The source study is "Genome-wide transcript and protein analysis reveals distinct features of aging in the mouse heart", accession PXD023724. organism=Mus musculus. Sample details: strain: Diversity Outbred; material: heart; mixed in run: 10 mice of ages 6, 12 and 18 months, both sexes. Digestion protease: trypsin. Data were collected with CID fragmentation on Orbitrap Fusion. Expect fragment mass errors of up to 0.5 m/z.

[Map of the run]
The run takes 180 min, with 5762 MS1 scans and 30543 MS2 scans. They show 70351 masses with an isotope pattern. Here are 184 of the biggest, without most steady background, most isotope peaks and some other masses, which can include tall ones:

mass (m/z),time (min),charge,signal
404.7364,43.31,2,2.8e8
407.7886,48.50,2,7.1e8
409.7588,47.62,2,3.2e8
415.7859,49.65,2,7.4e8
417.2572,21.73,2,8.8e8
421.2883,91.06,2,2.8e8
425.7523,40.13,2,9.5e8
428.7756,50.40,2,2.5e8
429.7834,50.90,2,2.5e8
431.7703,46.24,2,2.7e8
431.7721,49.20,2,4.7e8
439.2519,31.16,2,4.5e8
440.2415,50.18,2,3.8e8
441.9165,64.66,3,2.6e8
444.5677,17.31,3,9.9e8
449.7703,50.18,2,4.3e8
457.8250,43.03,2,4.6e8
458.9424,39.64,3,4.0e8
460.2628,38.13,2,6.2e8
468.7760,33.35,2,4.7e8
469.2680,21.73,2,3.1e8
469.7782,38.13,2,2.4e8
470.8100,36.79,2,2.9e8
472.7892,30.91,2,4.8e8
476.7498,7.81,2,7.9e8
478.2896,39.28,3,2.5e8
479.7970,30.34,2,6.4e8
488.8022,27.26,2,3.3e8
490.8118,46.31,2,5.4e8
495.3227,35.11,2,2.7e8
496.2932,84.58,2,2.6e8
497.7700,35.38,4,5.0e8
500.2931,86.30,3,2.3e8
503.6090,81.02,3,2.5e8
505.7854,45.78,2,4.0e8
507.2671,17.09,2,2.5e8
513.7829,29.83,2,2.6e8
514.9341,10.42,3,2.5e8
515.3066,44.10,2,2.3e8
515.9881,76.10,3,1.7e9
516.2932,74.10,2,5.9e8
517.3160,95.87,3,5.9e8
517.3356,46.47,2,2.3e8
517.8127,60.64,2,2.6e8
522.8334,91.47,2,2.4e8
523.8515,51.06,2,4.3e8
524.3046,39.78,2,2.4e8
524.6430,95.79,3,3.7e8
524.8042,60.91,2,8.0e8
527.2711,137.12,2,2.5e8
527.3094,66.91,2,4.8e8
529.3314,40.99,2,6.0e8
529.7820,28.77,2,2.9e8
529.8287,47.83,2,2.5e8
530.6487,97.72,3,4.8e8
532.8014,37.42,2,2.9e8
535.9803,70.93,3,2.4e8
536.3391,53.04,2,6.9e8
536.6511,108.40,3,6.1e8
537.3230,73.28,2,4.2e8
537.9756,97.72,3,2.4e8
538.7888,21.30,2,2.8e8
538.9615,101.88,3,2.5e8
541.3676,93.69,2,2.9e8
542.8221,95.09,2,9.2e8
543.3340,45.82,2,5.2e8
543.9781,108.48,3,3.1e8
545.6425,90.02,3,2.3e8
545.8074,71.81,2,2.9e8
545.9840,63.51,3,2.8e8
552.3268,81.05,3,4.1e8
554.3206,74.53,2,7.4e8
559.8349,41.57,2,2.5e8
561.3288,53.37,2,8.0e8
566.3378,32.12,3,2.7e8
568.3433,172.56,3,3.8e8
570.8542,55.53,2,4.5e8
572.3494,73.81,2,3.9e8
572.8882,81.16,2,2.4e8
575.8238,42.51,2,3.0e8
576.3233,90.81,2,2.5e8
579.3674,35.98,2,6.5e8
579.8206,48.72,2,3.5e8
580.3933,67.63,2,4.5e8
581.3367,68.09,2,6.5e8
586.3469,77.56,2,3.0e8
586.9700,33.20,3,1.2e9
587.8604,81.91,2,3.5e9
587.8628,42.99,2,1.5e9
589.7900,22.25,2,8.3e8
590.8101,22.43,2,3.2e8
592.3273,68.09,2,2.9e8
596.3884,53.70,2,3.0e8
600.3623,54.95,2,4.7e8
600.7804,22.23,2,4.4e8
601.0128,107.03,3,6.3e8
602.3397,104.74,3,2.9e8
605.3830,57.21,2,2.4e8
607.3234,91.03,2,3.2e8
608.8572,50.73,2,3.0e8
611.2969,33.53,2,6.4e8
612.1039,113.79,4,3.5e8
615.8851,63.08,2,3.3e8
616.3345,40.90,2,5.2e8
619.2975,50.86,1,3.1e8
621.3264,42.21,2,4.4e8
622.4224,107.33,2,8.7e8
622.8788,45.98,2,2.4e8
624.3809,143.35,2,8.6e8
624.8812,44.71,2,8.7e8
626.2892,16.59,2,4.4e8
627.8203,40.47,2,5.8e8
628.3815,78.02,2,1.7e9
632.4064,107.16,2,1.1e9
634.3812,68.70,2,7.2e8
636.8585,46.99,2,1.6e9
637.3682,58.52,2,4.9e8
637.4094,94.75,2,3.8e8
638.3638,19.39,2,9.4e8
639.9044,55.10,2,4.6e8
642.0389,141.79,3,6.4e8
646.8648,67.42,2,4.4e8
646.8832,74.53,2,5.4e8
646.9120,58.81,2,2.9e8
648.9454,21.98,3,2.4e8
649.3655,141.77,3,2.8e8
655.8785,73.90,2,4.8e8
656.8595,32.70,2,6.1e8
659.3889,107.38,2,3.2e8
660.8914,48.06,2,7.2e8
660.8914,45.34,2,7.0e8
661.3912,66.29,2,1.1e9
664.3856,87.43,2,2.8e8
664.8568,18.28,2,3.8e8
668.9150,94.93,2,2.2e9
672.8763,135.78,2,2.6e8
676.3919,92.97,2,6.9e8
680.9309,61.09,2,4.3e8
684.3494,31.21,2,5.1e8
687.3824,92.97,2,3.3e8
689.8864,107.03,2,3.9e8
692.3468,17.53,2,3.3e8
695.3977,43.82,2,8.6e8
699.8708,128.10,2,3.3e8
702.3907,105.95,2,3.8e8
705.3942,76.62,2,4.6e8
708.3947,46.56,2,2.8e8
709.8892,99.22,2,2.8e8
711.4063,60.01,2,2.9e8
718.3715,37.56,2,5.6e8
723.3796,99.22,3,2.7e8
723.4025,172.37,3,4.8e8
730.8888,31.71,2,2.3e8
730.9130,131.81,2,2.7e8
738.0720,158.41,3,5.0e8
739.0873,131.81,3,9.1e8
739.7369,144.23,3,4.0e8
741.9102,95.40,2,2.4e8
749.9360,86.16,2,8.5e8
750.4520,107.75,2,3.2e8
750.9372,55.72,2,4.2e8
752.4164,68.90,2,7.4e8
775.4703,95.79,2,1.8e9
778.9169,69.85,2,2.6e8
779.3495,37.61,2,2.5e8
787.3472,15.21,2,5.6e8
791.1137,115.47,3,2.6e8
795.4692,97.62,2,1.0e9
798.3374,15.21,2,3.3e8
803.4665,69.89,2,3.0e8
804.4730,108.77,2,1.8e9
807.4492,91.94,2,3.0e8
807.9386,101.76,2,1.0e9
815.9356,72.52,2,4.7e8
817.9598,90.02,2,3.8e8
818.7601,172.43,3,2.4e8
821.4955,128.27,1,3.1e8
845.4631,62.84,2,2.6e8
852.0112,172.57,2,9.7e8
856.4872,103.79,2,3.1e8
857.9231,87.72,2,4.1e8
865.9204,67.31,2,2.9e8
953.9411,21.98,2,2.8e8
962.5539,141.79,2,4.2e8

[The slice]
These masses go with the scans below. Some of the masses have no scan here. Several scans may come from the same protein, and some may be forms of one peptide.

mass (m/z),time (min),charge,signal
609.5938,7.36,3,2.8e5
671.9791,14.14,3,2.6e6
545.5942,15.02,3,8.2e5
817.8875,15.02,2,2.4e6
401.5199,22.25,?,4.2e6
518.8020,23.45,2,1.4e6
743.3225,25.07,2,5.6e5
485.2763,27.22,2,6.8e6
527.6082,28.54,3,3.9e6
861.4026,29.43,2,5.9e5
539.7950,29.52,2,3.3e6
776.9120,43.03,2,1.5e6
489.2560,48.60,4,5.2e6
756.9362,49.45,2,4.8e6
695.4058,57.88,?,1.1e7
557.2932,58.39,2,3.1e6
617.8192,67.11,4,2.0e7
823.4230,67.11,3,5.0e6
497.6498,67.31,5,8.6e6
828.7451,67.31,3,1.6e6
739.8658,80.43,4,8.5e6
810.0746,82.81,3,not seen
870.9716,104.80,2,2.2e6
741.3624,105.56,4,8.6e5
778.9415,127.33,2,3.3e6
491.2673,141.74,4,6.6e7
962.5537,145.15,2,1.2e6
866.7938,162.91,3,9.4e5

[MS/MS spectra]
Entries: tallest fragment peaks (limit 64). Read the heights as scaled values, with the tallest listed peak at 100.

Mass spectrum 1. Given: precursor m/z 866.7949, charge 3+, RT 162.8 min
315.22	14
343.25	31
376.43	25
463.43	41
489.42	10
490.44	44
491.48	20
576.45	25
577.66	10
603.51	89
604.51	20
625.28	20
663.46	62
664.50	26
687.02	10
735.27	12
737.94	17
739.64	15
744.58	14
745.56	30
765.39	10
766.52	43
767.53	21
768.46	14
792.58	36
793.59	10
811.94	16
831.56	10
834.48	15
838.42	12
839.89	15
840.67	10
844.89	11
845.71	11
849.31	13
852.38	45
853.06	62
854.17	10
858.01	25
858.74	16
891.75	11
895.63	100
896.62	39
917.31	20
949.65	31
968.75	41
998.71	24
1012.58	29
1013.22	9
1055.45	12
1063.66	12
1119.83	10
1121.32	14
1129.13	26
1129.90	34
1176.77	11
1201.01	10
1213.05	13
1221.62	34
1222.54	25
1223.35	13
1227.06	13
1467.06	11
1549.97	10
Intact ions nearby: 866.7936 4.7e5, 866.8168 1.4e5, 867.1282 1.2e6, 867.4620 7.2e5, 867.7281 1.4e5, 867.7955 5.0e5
Top hit: (+229.16)-LFLYEPAGTETFSVESISK(+229.16), carrying a sodium ion in place of a proton (+21.982 Da) at an undetermined site
P(correct): 0.90
Protein: N-acyl-aromatic-L-amino acid amidohydrolase (carboxylate-forming) (Acy3, Q91XE4)
Annotated peaks: 343.25 is b1 | 376.43 is y1 | 463.43 is y2 | 490.44 is b2 | 491.48 is b2 iso1 | 576.45 is y3 | 603.51 is b3 | 604.51 is b3 iso1 | 663.46 is y4 | 664.50 is y4 iso1 | 687.02 is b10^2 | 766.52 is b4 | 767.53 is b4 iso1 | 792.58 is y5 | 793.59 is y5 iso1 | 845.71 is b13-H2O^2 | 852.38 is y14^2 | 891.75 is y6 | 895.63 is b5 | 896.62 is b5 iso1 | 917.31 is y15^2 | 968.75 is b15^2 | 998.71 is y16^2 | 1055.45 is y17^2 | 1063.66 is b7 | 1119.83 is y18-H2O^2 | 1221.62 is b9 | 1222.54 is b9 iso1

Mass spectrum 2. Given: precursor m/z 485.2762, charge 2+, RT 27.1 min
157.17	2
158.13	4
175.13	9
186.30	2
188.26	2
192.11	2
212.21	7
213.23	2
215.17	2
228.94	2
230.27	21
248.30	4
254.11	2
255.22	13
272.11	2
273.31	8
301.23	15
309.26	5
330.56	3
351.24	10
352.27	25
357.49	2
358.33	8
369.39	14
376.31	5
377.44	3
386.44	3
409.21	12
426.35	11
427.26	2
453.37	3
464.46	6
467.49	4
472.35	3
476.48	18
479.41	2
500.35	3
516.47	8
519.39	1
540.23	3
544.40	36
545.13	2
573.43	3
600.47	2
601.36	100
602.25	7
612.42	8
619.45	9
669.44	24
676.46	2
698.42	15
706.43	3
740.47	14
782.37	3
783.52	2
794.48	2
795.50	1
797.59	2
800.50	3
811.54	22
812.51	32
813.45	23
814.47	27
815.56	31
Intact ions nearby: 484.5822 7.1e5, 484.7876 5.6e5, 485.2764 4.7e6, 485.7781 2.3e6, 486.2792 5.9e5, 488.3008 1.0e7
Top hit: (+229.16)-AGWGPPR
P(correct): 0.99
Protein: Branched-chain-amino-acid aminotransferase, mitochondrial (Bcat2, O35855)
Annotated peaks: 157.17 is y1-H2O | 158.13 is y1-NH3 | 175.13 is y1 | 255.22 is y2-NH3 | 272.11 is y2 | 273.31 is a1 | 301.23 is b1 | 351.24 is y3-H2O | 352.27 is y3-NH3 | 358.33 is b2 | 369.39 is y3 | 409.21 is y4-NH3 | 426.35 is y4 | 427.26 is y4 iso1 | 476.48 is precursor-H2O^2 | 516.47 is a3 | 544.40 is b3 | 573.43 is a4 | 601.36 is b4 | 602.25 is b4 iso1 | 612.42 is y5 | 669.44 is y6 | 698.42 is b5

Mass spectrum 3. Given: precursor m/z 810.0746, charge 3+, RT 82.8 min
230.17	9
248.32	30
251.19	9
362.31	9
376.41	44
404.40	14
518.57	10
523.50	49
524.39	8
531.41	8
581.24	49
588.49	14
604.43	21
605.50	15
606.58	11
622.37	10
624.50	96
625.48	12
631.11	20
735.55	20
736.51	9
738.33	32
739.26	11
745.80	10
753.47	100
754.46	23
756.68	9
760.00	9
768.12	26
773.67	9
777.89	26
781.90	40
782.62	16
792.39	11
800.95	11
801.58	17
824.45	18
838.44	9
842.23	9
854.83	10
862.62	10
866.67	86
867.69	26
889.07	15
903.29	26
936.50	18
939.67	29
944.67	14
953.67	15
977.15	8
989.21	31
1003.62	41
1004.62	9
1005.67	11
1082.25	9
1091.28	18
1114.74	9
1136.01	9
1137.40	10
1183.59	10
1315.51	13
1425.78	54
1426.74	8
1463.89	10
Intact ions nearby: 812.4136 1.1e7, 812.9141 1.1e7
Top hit: none found

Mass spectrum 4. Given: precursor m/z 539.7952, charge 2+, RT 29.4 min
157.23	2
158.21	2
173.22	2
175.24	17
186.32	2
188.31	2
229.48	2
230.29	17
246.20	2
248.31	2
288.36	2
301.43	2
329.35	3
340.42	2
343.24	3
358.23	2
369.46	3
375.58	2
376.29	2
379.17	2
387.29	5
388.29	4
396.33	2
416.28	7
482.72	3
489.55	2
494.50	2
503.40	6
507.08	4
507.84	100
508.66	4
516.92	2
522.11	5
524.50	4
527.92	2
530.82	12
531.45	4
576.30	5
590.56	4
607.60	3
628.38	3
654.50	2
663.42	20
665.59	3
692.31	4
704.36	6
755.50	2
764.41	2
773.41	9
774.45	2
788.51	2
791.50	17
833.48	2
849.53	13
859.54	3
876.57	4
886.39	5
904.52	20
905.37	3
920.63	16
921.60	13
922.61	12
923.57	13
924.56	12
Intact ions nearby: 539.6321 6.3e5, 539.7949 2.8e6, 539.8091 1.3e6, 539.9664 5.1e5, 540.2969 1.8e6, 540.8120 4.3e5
Top hit: (+229.16)-WSSNSLR
P(correct): 0.99
Protein: Myc target protein 1 (Myct1, Q8R411)
Annotated peaks: 157.23 is y1-H2O | 175.24 is y1 | 358.23 is y3-NH3 | 416.28 is b1 | 503.40 is b2 | 530.82 is precursor-H2O^2 | 576.30 is y5 | 590.56 is b3 | 663.42 is y6 | 704.36 is b4 | 773.41 is b5-H2O | 791.50 is b5 | 876.57 is a6 | 886.39 is b6-H2O | 904.52 is b6 | 905.37 is b6 iso1

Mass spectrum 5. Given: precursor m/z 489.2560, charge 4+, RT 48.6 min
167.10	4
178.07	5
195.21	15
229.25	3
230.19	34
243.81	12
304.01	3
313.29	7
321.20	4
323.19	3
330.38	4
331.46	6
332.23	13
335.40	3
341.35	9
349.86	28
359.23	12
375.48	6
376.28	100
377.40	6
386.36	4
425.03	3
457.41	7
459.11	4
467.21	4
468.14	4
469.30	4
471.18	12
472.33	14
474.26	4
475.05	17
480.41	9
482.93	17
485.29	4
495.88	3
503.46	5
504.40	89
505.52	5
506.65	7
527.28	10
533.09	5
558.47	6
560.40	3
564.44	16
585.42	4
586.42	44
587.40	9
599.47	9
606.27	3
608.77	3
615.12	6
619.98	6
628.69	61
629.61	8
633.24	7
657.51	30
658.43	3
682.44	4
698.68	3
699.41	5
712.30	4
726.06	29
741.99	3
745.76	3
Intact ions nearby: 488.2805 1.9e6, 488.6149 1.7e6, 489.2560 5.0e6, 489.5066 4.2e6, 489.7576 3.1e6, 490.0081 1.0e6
Top hit: (+229.16)-EINLQDYEGHQK(+229.16) with a sodium ion in place of a proton (+21.982 Da); the site is not settled
P(correct): 0.90
Protein: Fibrinogen alpha chain (Fga, E9PV24)
Annotated peaks: 349.86 is y4^2 | 359.23 is b1 | 376.28 is y1 | 377.40 is y1 iso1 | 472.33 is b2 | 482.93 is b6^2 | 495.88 is y6^2 | 504.40 is y2 | 505.52 is y2 iso1 | 564.44 is y7^2 or b7^2 | 586.42 is b3 | 587.40 is b3 iso1 | 628.69 is b8^2 or y8^2 | 657.51 is b9^2 | 682.44 is b4-NH3 | 699.41 is b4 | 726.06 is b10^2 | 741.99 is y10^2

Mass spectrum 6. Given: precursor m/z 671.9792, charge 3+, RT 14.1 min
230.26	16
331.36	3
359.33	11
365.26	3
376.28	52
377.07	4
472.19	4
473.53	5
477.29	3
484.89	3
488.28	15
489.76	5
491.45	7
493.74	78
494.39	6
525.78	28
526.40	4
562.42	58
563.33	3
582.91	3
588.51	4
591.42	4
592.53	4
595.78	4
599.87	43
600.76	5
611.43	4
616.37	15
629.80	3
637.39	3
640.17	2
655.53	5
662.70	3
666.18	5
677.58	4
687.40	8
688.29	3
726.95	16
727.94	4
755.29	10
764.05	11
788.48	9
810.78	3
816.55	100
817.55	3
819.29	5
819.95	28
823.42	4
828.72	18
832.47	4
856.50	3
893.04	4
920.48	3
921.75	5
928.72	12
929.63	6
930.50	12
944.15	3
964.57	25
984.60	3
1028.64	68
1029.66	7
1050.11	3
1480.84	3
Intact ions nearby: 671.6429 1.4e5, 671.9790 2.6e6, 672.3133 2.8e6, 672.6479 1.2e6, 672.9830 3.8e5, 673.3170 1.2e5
Top hit: (+229.16)-EEQAEPDGTEDADK(+229.16) plus a sodium ion in place of a proton (+21.982 Da), site not determined
P(correct): 0.90
Protein: Myosin-6 (Myh6, Q02566)
Annotated peaks: 331.36 is a1 | 359.33 is b1 | 376.28 is y1 | 473.53 is y2-H2O | 488.28 is b2 | 491.45 is y2 | 493.74 is y7^2 | 562.42 is y3 | 563.33 is y3 iso1 | 588.51 is a3 | 599.87 is y9^2 | 616.37 is b3 | 677.58 is y4 | 687.40 is b4 | 688.29 is b4 iso1 | 726.95 is b11^2 | 755.29 is y12-H2O^2 or y12-NH3^2 | 764.05 is y12^2 | 788.48 is a5 | 816.55 is b5 | 817.55 is b5 iso1 | 828.72 is y13^2 or y5 | 1028.64 is b7 | 1029.66 is b7 iso1

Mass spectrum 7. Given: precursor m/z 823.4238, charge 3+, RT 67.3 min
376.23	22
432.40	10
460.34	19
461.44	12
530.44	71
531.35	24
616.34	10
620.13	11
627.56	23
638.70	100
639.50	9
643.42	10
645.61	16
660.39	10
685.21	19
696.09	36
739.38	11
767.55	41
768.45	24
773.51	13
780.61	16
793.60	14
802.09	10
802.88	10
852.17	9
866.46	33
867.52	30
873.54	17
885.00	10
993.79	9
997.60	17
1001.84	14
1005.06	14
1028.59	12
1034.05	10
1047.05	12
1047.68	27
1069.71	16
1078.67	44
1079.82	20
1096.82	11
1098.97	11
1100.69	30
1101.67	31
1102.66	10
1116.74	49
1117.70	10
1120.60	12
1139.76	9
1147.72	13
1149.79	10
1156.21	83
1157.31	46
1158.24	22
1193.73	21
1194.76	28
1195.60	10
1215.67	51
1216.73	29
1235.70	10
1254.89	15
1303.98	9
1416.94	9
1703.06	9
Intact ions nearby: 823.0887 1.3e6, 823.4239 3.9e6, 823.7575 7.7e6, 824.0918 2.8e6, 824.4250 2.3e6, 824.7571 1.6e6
Top hit: (+229.16)-TEC(+57.02)FVPDDK(+229.16)EEYVK(+229.16) with a sodium ion in place of a proton (+21.982 Da) (unlocalised)
P(correct): 0.90
Protein: Myosin-6 (Myh6, Q02566)
Annotated peaks: 376.23 is y1 | 432.40 is a2 | 460.34 is b2 | 638.70 is y3 or y6^2 | 696.09 is y7^2 | 767.55 is y4 or b4 | 802.09 is y9^2 | 866.46 is b5 | 997.60 is b12^2 | 1005.06 is y12^2 | 1047.05 is b13^2 | 1069.71 is y13^2 | 1078.67 is b7 | 1079.82 is b7 iso1 | 1193.73 is b8

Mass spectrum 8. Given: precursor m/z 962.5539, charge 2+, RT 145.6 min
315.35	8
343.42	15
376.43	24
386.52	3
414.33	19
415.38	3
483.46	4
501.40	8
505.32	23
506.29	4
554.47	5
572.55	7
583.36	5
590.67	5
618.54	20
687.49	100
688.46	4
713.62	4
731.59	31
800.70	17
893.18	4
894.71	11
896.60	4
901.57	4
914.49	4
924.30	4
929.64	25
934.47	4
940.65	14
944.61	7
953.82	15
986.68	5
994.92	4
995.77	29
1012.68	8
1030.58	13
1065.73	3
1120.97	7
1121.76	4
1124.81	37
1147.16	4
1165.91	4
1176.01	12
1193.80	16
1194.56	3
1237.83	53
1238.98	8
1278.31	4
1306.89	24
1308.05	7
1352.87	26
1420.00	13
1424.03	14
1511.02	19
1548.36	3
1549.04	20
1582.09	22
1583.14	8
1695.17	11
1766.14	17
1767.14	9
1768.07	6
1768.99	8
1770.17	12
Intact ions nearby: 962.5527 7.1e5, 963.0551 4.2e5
Top hit: (+229.16)-LASADIETYLLEK(+229.16)
P(correct): 0.99
Protein: Myosin-6 (Myh6, Q02566) (or a close relative)
Annotated peaks: 315.35 is a1 | 343.42 is b1 | 376.43 is y1 | 386.52 is a2 | 414.33 is b2 | 415.38 is b2 iso1 | 483.46 is b3-H2O | 501.40 is b3 | 505.32 is y2 | 506.29 is y2 iso1 | 554.47 is b4-H2O | 572.55 is b4 | 618.54 is y3 | 687.49 is b5 | 688.46 is b5 iso1 | 713.62 is y4-H2O | 731.59 is y4 | 800.70 is b6 | 894.71 is y5 | 929.64 is b7 | 953.82 is precursor-H2O^2 | 995.77 is y6 | 1012.68 is b8-H2O | 1030.58 is b8 | 1124.81 is y7 | 1193.80 is b9 | 1237.83 is y8 | 1238.98 is y8 iso1 | 1306.89 is b10 | 1308.05 is b10 iso1 | 1352.87 is y9 | 1420.00 is b11 | 1424.03 is y10 | 1511.02 is y11 | 1549.04 is b12 | 1582.09 is y12 | 1583.14 is y12 iso1

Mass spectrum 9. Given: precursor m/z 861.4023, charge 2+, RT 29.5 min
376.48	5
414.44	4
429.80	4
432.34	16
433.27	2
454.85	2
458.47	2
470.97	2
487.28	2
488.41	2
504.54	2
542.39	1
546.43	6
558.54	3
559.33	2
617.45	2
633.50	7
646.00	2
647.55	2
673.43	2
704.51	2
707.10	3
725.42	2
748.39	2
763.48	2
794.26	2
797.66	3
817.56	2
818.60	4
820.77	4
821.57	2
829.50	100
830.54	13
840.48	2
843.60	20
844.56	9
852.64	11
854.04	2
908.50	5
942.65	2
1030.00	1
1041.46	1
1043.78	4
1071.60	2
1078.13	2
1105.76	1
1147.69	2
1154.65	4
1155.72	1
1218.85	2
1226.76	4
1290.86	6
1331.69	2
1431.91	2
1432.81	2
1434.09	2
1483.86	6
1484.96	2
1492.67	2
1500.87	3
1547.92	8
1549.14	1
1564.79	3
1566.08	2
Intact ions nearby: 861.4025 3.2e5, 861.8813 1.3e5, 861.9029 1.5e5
Top hit: (+229.16)-SDNAYQYM(+15.99)LTDR
P(correct): 0.99
Protein: Myosin-6 (Myh6, Q02566) (or a close relative)
Annotated peaks: 414.44 is b2-H2O | 432.34 is b2 | 433.27 is b2 iso1 | 546.43 is b3 | 617.45 is b4 | 633.50 is y5-H2O | 852.64 is precursor-H2O^2 | 908.50 is b6 | 1071.60 is b7 | 1290.86 is y10 | 1432.81 is b10 | 1547.92 is b11

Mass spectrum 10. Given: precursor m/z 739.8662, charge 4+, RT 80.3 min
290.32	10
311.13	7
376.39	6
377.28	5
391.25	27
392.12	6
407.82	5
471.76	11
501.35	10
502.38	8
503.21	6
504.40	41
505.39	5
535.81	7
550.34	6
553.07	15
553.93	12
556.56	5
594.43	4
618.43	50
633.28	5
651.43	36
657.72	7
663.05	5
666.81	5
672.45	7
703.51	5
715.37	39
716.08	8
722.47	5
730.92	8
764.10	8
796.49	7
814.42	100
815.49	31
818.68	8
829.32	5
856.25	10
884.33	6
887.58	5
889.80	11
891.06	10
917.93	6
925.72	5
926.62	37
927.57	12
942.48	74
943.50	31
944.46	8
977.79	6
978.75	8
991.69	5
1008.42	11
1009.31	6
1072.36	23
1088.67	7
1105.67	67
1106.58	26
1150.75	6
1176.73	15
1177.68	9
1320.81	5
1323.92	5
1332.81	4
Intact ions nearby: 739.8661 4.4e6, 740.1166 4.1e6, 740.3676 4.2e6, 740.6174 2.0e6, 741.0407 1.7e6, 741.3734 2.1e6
Top hit: (+229.16)-RSEAPPHIFSISDNAYQYM(+15.99)LTDR
P(correct): 0.99
Protein: Myosin-6 (Myh6, Q02566) (or a close relative)
Annotated peaks: 290.32 is y2 | 391.25 is y3 | 392.12 is y3 iso1 | 407.82 is y6^2 | 471.76 is y7^2 | 504.40 is y4 | 505.39 is y4 iso1 | 618.43 is b15^3 | 651.43 is y5 | 703.51 is y11^2 | 715.37 is b17^3 | 796.49 is y6-H2O | 814.42 is y6 | 815.49 is y6 iso1 | 856.25 is b20^3 | 891.06 is b14^2 | 926.62 is b15^2 | 942.48 is y7 | 943.50 is y7 iso1 | 1008.42 is b16^2 | 1072.36 is b17^2 | 1088.67 is y8-NH3 | 1105.67 is y8 | 1106.58 is y8 iso1 | 1176.73 is y9 | 1177.68 is y9 iso1

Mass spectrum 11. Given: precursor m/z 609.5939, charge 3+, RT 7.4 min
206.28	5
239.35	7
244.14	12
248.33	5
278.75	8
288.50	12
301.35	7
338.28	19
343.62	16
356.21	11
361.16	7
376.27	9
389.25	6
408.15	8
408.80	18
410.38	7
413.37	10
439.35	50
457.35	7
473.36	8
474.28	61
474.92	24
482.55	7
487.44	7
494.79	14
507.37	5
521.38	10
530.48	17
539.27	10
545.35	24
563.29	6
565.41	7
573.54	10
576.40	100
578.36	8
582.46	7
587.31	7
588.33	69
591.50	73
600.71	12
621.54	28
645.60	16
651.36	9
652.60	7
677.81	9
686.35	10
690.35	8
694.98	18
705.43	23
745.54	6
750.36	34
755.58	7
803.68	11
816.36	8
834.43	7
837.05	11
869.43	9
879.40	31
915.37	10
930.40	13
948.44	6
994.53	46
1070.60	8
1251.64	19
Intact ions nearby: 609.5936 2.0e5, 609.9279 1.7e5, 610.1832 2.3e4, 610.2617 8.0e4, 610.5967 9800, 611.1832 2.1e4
Top hit: (+229.16)-EDM(+15.99)EEDQEHTYR
P(correct): 0.99
Protein: Transmembrane 9 superfamily member 4 (Tm9sf4, Q8BH24)
Annotated peaks: 278.75 is y6^3 | 338.28 is y2 | 439.35 is y3 | 474.28 is b2 | 474.92 is y7^2 | 530.48 is y8-H2O^2 | 539.27 is y8^2 | 576.40 is y4 | 621.54 is b3 | 694.98 is b9^2 | 705.43 is y5 | 745.54 is b10^2 | 750.36 is b4 | 879.40 is b5 | 948.44 is y7 | 994.53 is b6 | 1251.64 is b8

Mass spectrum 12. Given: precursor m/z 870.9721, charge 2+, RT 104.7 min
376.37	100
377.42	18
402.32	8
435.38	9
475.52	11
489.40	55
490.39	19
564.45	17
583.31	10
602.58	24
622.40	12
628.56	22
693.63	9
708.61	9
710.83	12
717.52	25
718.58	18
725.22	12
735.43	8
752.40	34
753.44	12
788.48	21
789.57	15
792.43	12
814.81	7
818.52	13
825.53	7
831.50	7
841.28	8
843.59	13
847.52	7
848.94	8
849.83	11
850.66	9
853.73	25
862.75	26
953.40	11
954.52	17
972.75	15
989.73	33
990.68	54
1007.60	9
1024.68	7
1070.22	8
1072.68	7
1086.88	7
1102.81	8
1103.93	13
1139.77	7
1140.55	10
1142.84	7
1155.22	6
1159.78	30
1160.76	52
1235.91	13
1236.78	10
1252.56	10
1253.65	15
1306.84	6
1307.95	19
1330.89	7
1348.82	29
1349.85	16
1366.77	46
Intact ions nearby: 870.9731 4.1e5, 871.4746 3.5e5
Top hit: SAYLM(+15.99)GLNSADLLK(+229.16)
P(correct): 0.99
Protein: Myosin-6 (Myh6, Q02566) (or a close relative)
Annotated peaks: 376.37 is y1 | 377.42 is y1 iso1 | 435.38 is b4 | 489.40 is y2 | 490.39 is y2 iso1 | 602.58 is y3 | 717.52 is y4 | 735.43 is b7-NH3 | 752.40 is b7 | 753.44 is b7 iso1 | 788.48 is y5 | 953.40 is b9 | 989.73 is y7 | 1007.60 is b10-NH3 | 1024.68 is b10 | 1102.81 is y8 | 1142.84 is y9-NH3 | 1159.78 is y9 | 1252.56 is b12 | 1306.84 is y10

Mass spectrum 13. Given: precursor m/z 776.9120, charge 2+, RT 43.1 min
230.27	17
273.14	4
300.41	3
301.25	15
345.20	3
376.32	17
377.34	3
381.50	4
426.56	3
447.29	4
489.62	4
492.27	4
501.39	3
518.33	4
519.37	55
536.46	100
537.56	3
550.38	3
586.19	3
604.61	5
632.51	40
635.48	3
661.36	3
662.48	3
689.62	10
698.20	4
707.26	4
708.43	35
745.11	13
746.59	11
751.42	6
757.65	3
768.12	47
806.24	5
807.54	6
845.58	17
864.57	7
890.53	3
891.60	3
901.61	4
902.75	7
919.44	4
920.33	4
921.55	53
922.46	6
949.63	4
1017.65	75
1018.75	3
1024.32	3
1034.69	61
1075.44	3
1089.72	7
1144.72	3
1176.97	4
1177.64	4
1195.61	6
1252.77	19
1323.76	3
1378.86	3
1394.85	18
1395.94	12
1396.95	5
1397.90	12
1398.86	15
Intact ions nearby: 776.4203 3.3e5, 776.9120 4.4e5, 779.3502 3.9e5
Top hit: (+229.16)-AW(+31.99)IGGVGDC(+57.02)K(+229.16)
P(correct): 0.90
Protein: Branched-chain-amino-acid aminotransferase, mitochondrial (Bcat2, O35855)
Annotated peaks: 301.25 is b1 | 376.32 is y1 | 377.34 is y1 iso1 | 501.39 is b2-H2O | 519.37 is b2 | 536.46 is y2 | 537.56 is y2 iso1 | 604.61 is a3 | 632.51 is b3 | 689.62 is b4 | 708.43 is y4 | 746.59 is b5 | 768.12 is precursor-H2O^2 | 807.54 is y5 | 845.58 is b6 | 864.57 is y6 | 902.75 is b7 | 921.55 is y7 | 922.46 is y7 iso1 | 1017.65 is b8 | 1018.75 is b8 iso1 | 1034.69 is y8 | 1177.64 is b9 | 1252.77 is y9

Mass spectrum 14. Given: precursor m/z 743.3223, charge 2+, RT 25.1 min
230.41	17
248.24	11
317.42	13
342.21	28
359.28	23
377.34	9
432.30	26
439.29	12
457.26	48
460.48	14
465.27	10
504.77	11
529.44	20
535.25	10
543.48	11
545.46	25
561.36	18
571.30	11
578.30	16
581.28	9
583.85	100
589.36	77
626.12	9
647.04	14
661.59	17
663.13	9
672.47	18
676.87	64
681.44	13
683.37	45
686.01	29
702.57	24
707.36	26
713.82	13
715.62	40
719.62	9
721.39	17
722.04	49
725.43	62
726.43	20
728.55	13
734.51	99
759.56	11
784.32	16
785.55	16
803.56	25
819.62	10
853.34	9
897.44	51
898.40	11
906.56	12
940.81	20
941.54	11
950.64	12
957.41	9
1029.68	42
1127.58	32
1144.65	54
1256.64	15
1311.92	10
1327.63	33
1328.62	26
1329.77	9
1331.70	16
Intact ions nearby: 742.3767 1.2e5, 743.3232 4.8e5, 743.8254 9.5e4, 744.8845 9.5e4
Top hit: (+229.16)-ETEITPEDGED and a sodium ion in place of a proton (+21.982 Da), position not fixed by the fragments
P(correct): 0.90
Protein: Isoform 2 of Band 4.1-like protein 3 (Epb41l3, Q9WV92-2) (or a close relative)
Annotated peaks: 342.21 is y3 | 359.28 is b1 | 432.30 is a2 | 457.26 is y4 | 460.48 is b2 | 561.36 is a3 | 589.36 is b3 | 683.37 is y6 | 702.57 is b4 | 734.51 is precursor-H2O^2 | 784.32 is y7 | 803.56 is b5 | 897.44 is y8 | 898.40 is y8 iso1 | 1029.68 is b7 | 1127.58 is y10 | 1144.65 is b8

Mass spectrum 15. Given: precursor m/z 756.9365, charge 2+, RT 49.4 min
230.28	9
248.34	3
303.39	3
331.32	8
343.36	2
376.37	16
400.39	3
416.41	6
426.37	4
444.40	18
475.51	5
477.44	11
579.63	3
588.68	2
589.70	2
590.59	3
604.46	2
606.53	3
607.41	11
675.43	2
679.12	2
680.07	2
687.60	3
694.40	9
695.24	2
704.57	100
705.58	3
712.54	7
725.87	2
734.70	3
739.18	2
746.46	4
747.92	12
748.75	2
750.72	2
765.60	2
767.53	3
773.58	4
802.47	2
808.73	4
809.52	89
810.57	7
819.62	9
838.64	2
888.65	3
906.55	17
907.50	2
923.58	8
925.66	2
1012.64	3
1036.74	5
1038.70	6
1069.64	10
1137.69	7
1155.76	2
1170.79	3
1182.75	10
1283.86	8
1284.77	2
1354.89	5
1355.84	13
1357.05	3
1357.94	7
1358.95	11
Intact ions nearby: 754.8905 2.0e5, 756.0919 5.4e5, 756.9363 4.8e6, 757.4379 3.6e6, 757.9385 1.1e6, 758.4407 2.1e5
Top hit: (+229.16)-LGTSSAYEVK(+229.16)
P(correct): 0.90
Protein: Microtubule-associated serine/threonine-protein kinase 2 (Mast2, Q60592)
Annotated peaks: 343.36 is b1 | 376.37 is y1 | 400.39 is b2 | 475.51 is y2 | 604.46 is y3 | 675.43 is b5 | 746.46 is b6 | 747.92 is precursor-H2O^2 | 767.53 is y4 | 1012.64 is y7 | 1038.70 is b8 | 1137.69 is b9 | 1170.79 is y9

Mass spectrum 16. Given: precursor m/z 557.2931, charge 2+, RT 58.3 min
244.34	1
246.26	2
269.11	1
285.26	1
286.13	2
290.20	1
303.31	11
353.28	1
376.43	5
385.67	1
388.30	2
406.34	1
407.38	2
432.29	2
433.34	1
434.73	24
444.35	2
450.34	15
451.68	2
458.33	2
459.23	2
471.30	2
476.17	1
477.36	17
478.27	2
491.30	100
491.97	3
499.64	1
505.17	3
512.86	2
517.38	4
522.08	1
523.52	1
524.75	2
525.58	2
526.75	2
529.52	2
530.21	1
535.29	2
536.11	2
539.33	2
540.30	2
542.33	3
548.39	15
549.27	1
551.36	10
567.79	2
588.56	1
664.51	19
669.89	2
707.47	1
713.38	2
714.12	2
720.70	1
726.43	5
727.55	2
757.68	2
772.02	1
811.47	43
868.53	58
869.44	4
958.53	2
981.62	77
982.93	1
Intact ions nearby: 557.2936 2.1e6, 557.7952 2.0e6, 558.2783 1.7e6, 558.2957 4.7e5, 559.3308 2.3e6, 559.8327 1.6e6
Top hit: (+229.16)-SAYLM(+15.99)GLN
P(correct): 0.99
Protein: Myosin-6 (Myh6, Q02566) (or a close relative)
Annotated peaks: 246.26 is y2 | 303.31 is y3 | 450.34 is y4 | 548.39 is precursor-H2O^2 | 551.36 is b3 | 664.51 is b4 | 726.43 is y6 | 727.55 is y6 iso1 | 811.47 is b5 | 868.53 is b6 | 869.44 is b6 iso1 | 981.62 is b7

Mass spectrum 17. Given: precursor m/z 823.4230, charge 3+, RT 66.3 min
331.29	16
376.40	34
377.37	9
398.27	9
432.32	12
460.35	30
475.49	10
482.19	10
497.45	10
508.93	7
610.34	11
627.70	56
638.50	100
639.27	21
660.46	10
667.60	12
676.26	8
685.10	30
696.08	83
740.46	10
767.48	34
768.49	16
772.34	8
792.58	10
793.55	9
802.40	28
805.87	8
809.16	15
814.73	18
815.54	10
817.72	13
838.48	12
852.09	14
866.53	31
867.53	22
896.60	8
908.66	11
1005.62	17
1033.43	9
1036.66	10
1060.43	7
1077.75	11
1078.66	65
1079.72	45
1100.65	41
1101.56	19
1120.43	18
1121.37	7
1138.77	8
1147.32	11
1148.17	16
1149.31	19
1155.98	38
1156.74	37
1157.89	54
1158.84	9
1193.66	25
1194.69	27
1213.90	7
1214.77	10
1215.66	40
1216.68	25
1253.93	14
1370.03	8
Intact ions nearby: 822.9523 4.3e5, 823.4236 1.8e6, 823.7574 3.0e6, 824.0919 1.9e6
The same precursor as scan 7. A modification may sit on another residue here, which would move the fragments between the two sites. The peaks in common include that scan's b2, b5, y1 and y9^2.
Top hit: (+229.16)-TEC(+57.02)FVPDDK(+229.16)EEYVK(+229.16) with a sodium ion in place of a proton (+21.982 Da) (unlocalised)
P(correct): 0.90
Protein: Myosin-6 (Myh6, Q02566)
Annotated peaks: 331.29 is b1 | 376.40 is y1 | 377.37 is y1 iso1 | 432.32 is a2 | 460.35 is b2 | 475.49 is y2 | 627.70 is y6^2 | 638.50 is y3 | 685.10 is y7^2 | 767.48 is b4 or y4 | 802.40 is y9^2 | 817.72 is precursor-H2O^3 | 838.48 is a5 | 866.53 is b5 | 867.53 is b5 iso1 | 896.60 is y5 | 1060.43 is y13-H2O^2 | 1100.65 is b7 | 1101.56 is b7 iso1 | 1215.66 is b8 | 1216.68 is b8 iso1 | 1253.93 is y6

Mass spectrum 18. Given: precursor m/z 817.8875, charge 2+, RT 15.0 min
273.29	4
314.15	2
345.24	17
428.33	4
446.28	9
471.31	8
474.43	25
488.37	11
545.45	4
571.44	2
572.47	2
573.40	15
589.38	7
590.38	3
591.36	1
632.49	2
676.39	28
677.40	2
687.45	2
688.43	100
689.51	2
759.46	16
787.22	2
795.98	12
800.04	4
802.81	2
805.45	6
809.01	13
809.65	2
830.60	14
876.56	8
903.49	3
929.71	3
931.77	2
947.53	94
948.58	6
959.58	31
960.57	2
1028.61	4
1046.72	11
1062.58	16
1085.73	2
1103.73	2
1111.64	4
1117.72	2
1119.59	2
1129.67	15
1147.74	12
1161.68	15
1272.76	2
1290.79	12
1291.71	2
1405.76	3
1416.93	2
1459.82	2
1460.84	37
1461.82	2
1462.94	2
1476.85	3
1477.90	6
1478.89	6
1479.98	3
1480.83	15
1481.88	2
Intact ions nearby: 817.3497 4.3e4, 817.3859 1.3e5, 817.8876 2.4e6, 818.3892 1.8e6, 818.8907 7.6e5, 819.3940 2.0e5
Top hit: (+229.16)-DEVDAAESTPTDR
P(correct): 0.99
Protein: Isoform 2 of Band 4.1-like protein 3 (Epb41l3, Q9WV92-2) (or a close relative)
Annotated peaks: 273.29 is y2-NH3 | 345.24 is b1 | 446.28 is a2 | 471.31 is y4-NH3 | 474.43 is b2 | 488.37 is y4 | 545.45 is a3 | 571.44 is y5-H2O | 573.40 is b3 | 589.38 is y5 | 590.38 is y5 iso1 | 676.39 is y6 | 677.40 is y6 iso1 | 688.43 is b4 | 689.51 is b4 iso1 | 759.46 is b5 | 805.45 is y7 | 809.01 is precursor-H2O^2 | 830.60 is b6 | 876.56 is y8 | 947.53 is y9 | 948.58 is y9 iso1 | 959.58 is b7 | 960.57 is b7 iso1 | 1028.61 is b8-H2O | 1046.72 is b8 | 1062.58 is y10 | 1129.67 is b9-H2O | 1147.74 is b9 | 1161.68 is y11 | 1272.76 is y12-H2O | 1290.79 is y12 | 1291.71 is y12 iso1 | 1460.84 is b12 | 1461.82 is b12 iso1

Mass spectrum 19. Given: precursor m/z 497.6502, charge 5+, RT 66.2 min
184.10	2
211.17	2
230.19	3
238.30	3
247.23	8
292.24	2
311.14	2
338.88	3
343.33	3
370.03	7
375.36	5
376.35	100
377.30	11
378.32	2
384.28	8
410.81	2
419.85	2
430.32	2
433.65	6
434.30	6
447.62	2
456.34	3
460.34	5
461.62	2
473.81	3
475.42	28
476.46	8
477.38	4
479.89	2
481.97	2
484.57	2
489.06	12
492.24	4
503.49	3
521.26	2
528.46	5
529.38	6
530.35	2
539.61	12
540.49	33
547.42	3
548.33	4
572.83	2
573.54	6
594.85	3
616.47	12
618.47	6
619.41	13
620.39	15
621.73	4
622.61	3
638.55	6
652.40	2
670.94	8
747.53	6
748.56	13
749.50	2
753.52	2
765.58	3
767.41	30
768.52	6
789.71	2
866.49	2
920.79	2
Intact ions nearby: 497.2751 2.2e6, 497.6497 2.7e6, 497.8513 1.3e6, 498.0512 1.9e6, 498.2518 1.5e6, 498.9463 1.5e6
Against scan 7, this peptide measures about 15.97 Da heavier. Recurring here: that scan's b2, b5 and y1.
Top hit: (+229.16)-TEC(+57.02)FVPDDK(+229.16)EEYVK(+229.16) and a calcium ion in place of two protons (+37.947 Da), position not fixed by the fragments
P(correct): 0.90
Protein: Myosin-6 (Myh6, Q02566)
Annotated peaks: 376.35 is y1 | 377.30 is y1 iso1 | 460.34 is b2 | 475.42 is y2 | 476.46 is y2 iso1 | 616.47 is b8^2 | 620.39 is b3 | 638.55 is y3 | 767.41 is b4 | 768.52 is b4 iso1 | 866.49 is b5

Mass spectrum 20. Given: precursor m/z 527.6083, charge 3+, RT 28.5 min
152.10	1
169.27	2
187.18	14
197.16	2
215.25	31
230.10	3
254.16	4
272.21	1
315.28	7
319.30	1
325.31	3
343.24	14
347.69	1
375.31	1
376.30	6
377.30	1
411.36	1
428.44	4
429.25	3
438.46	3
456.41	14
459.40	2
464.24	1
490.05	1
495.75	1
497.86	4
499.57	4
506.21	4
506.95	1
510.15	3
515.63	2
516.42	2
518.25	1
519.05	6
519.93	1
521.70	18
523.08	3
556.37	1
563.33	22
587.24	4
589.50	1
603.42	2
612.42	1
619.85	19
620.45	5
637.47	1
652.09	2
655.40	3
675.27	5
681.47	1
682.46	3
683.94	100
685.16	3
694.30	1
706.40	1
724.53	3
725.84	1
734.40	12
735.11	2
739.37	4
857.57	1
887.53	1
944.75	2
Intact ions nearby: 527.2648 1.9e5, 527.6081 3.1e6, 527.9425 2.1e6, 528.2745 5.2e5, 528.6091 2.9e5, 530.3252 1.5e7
Top hit: LTGAIMHYGNM(+15.99)K(+229.16)
P(correct): 0.99
Protein: Myosin-6 (Myh6, Q02566)
Annotated peaks: 187.18 is a2 | 215.25 is b2 | 254.16 is b3-H2O | 315.28 is a4 | 325.31 is b4-H2O | 343.24 is b4 | 376.30 is y1 | 377.30 is y1 iso1 | 456.41 is b5 | 497.86 is y6^2 | 521.70 is precursor-H2O^3 | 563.33 is y7^2 | 587.24 is b6 | 603.42 is b11^2 | 619.85 is y8^2 | 655.40 is y9^2 | 683.94 is y10^2 | 724.53 is b7 | 734.40 is y11^2

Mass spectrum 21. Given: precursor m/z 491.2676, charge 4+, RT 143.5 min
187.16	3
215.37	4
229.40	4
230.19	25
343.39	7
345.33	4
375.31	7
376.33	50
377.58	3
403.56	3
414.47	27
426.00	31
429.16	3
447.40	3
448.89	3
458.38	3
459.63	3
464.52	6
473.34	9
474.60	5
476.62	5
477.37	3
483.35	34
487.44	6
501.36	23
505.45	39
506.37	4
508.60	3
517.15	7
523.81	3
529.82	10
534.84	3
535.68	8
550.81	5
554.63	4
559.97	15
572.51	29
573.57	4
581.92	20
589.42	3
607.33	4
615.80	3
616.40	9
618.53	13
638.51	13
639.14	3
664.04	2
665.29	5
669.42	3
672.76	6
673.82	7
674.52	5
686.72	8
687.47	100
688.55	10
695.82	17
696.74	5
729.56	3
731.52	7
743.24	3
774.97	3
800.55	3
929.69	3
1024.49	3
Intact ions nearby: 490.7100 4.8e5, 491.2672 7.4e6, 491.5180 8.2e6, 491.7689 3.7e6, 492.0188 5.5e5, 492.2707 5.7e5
Top hit: no reliable match

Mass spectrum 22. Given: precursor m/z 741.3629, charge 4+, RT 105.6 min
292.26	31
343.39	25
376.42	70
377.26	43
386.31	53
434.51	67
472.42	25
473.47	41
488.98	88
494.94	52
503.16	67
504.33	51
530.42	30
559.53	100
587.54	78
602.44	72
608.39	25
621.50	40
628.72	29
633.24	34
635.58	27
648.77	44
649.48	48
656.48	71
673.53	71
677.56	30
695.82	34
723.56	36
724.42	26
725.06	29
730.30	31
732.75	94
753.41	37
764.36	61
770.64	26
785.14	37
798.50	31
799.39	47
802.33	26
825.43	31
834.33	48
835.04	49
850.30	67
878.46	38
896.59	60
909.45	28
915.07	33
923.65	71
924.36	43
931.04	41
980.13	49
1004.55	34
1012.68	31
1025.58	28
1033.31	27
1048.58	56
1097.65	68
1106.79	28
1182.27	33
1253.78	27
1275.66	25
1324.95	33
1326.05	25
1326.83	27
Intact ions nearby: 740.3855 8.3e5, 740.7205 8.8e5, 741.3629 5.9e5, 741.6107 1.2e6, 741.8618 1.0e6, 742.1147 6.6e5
Top hit: unidentified

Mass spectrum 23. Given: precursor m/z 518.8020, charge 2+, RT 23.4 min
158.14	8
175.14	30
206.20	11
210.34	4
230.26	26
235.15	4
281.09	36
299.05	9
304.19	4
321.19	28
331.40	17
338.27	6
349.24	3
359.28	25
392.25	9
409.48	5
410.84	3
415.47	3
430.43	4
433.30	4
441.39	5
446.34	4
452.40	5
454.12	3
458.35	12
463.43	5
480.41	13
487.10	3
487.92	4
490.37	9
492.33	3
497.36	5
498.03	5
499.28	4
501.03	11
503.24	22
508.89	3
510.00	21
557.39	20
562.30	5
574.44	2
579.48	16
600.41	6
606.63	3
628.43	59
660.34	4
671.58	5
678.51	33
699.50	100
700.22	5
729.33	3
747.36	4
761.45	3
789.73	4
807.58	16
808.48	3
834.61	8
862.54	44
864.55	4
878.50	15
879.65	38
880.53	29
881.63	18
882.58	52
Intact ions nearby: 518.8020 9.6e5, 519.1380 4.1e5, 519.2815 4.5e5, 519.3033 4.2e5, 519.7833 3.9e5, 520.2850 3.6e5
Top hit: (+229.16)-EVVAAYR
P(correct): 0.99
Protein: Myosin-6 (Myh6, Q02566) (or a close relative)
Annotated peaks: 158.14 is y1-NH3 | 175.14 is y1 | 321.19 is y2-NH3 | 338.27 is y2 | 359.28 is b1 | 392.25 is y3-NH3 | 430.43 is a2 | 458.35 is b2 | 480.41 is y4 | 510.00 is precursor-H2O^2 | 557.39 is b3 | 562.30 is y5-NH3 | 579.48 is y5 | 600.41 is a4 | 628.43 is b4 | 678.51 is y6 | 699.50 is b5 | 862.54 is b6

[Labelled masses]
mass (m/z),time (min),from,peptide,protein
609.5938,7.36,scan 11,(+229.16)-EDM(+15.99)EEDQEHTYR,Tm9sf4
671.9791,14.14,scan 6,"(+229.16)-EEQAEPDGTEDADK(+229.16) plus a sodium ion in place of a proton (+21.982 Da), site not determined",Myh6
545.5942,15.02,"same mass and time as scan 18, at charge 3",(+229.16)-DEVDAAESTPTDR,Epb41l3 (or a close relative)
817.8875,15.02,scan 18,(+229.16)-DEVDAAESTPTDR,Epb41l3 (or a close relative)
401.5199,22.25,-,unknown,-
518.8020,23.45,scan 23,(+229.16)-EVVAAYR,Myh6 (or a close relative)
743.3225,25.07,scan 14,(+229.16)-ETEITPEDGED with a sodium ion in place of a proton (+21.982 Da) (unlocalised),Epb41l3 (or a close relative)
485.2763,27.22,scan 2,(+229.16)-AGWGPPR,Bcat2
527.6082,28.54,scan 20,LTGAIMHYGNM(+15.99)K(+229.16),Myh6
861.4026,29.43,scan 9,(+229.16)-SDNAYQYM(+15.99)LTDR,Myh6 (or a close relative)
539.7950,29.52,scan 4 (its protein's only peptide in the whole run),(+229.16)-WSSNSLR,Myct1 (rests on one peptide)
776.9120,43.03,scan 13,(+229.16)-AW(+31.99)IGGVGDC(+57.02)K(+229.16),Bcat2
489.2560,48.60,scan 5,(+229.16)-EINLQDYEGHQK(+229.16) with a sodium ion in place of a proton (+21.982 Da) (unlocalised),Fga
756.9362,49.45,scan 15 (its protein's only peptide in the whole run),(+229.16)-LGTSSAYEVK(+229.16),Mast2 (rests on one peptide)
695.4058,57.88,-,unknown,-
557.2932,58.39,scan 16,(+229.16)-SAYLM(+15.99)GLN,Myh6 (or a close relative)
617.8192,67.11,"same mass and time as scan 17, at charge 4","(+229.16)-TEC(+57.02)FVPDDK(+229.16)EEYVK(+229.16), carrying a sodium ion in place of a proton (+21.982 Da) at an undetermined site",Myh6
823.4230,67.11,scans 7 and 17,(+229.16)-TEC(+57.02)FVPDDK(+229.16)EEYVK(+229.16) with a sodium ion in place of a proton (+21.982 Da); the site is not settled,Myh6
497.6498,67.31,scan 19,(+229.16)-TEC(+57.02)FVPDDK(+229.16)EEYVK(+229.16) with a calcium ion in place of two protons (+37.947 Da) (unlocalised),Myh6
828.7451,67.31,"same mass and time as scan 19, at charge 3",(+229.16)-TEC(+57.02)FVPDDK(+229.16)EEYVK(+229.16) with a calcium ion in place of two protons (+37.947 Da); the site is not settled,Myh6
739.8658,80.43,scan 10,(+229.16)-RSEAPPHIFSISDNAYQYM(+15.99)LTDR,Myh6 (or a close relative)
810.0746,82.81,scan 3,unknown,-
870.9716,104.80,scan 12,SAYLM(+15.99)GLNSADLLK(+229.16),Myh6 (or a close relative)
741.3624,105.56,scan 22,unknown,-
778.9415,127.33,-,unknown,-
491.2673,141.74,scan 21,unknown,-
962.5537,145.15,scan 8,(+229.16)-LASADIETYLLEK(+229.16),Myh6 (or a close relative)
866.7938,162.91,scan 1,"(+229.16)-LFLYEPAGTETFSVESISK(+229.16) and a sodium ion in place of a proton (+21.982 Da), position not fixed by the fragments",Acy3

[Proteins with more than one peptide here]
- Scans 2 and 13: 2 peptides of Branched-chain-amino-acid aminotransferase, mitochondrial (Bcat2, O35855). These scans cover residues 74-80 and 221-230 of its 393 residues.
- Scans 6, 7, 8, 9, 10, 12, 16, 17, 19, 20 and 23: 9 peptides of Myosin-6 (Myh6, Q02566). These scans cover residues 35-48, 137-143, 147-169, 259-271, 353-364 and 371-398 of its 1938 residues. 6 of the peptides could also come from a close relative.
- Scans 14 and 18: 2 peptides of Isoform 2 of Band 4.1-like protein 3 (Epb41l3, Q9WV92-2). These scans cover residues 727-739 and 929-939 of its 939 residues. Each could also come from a close relative.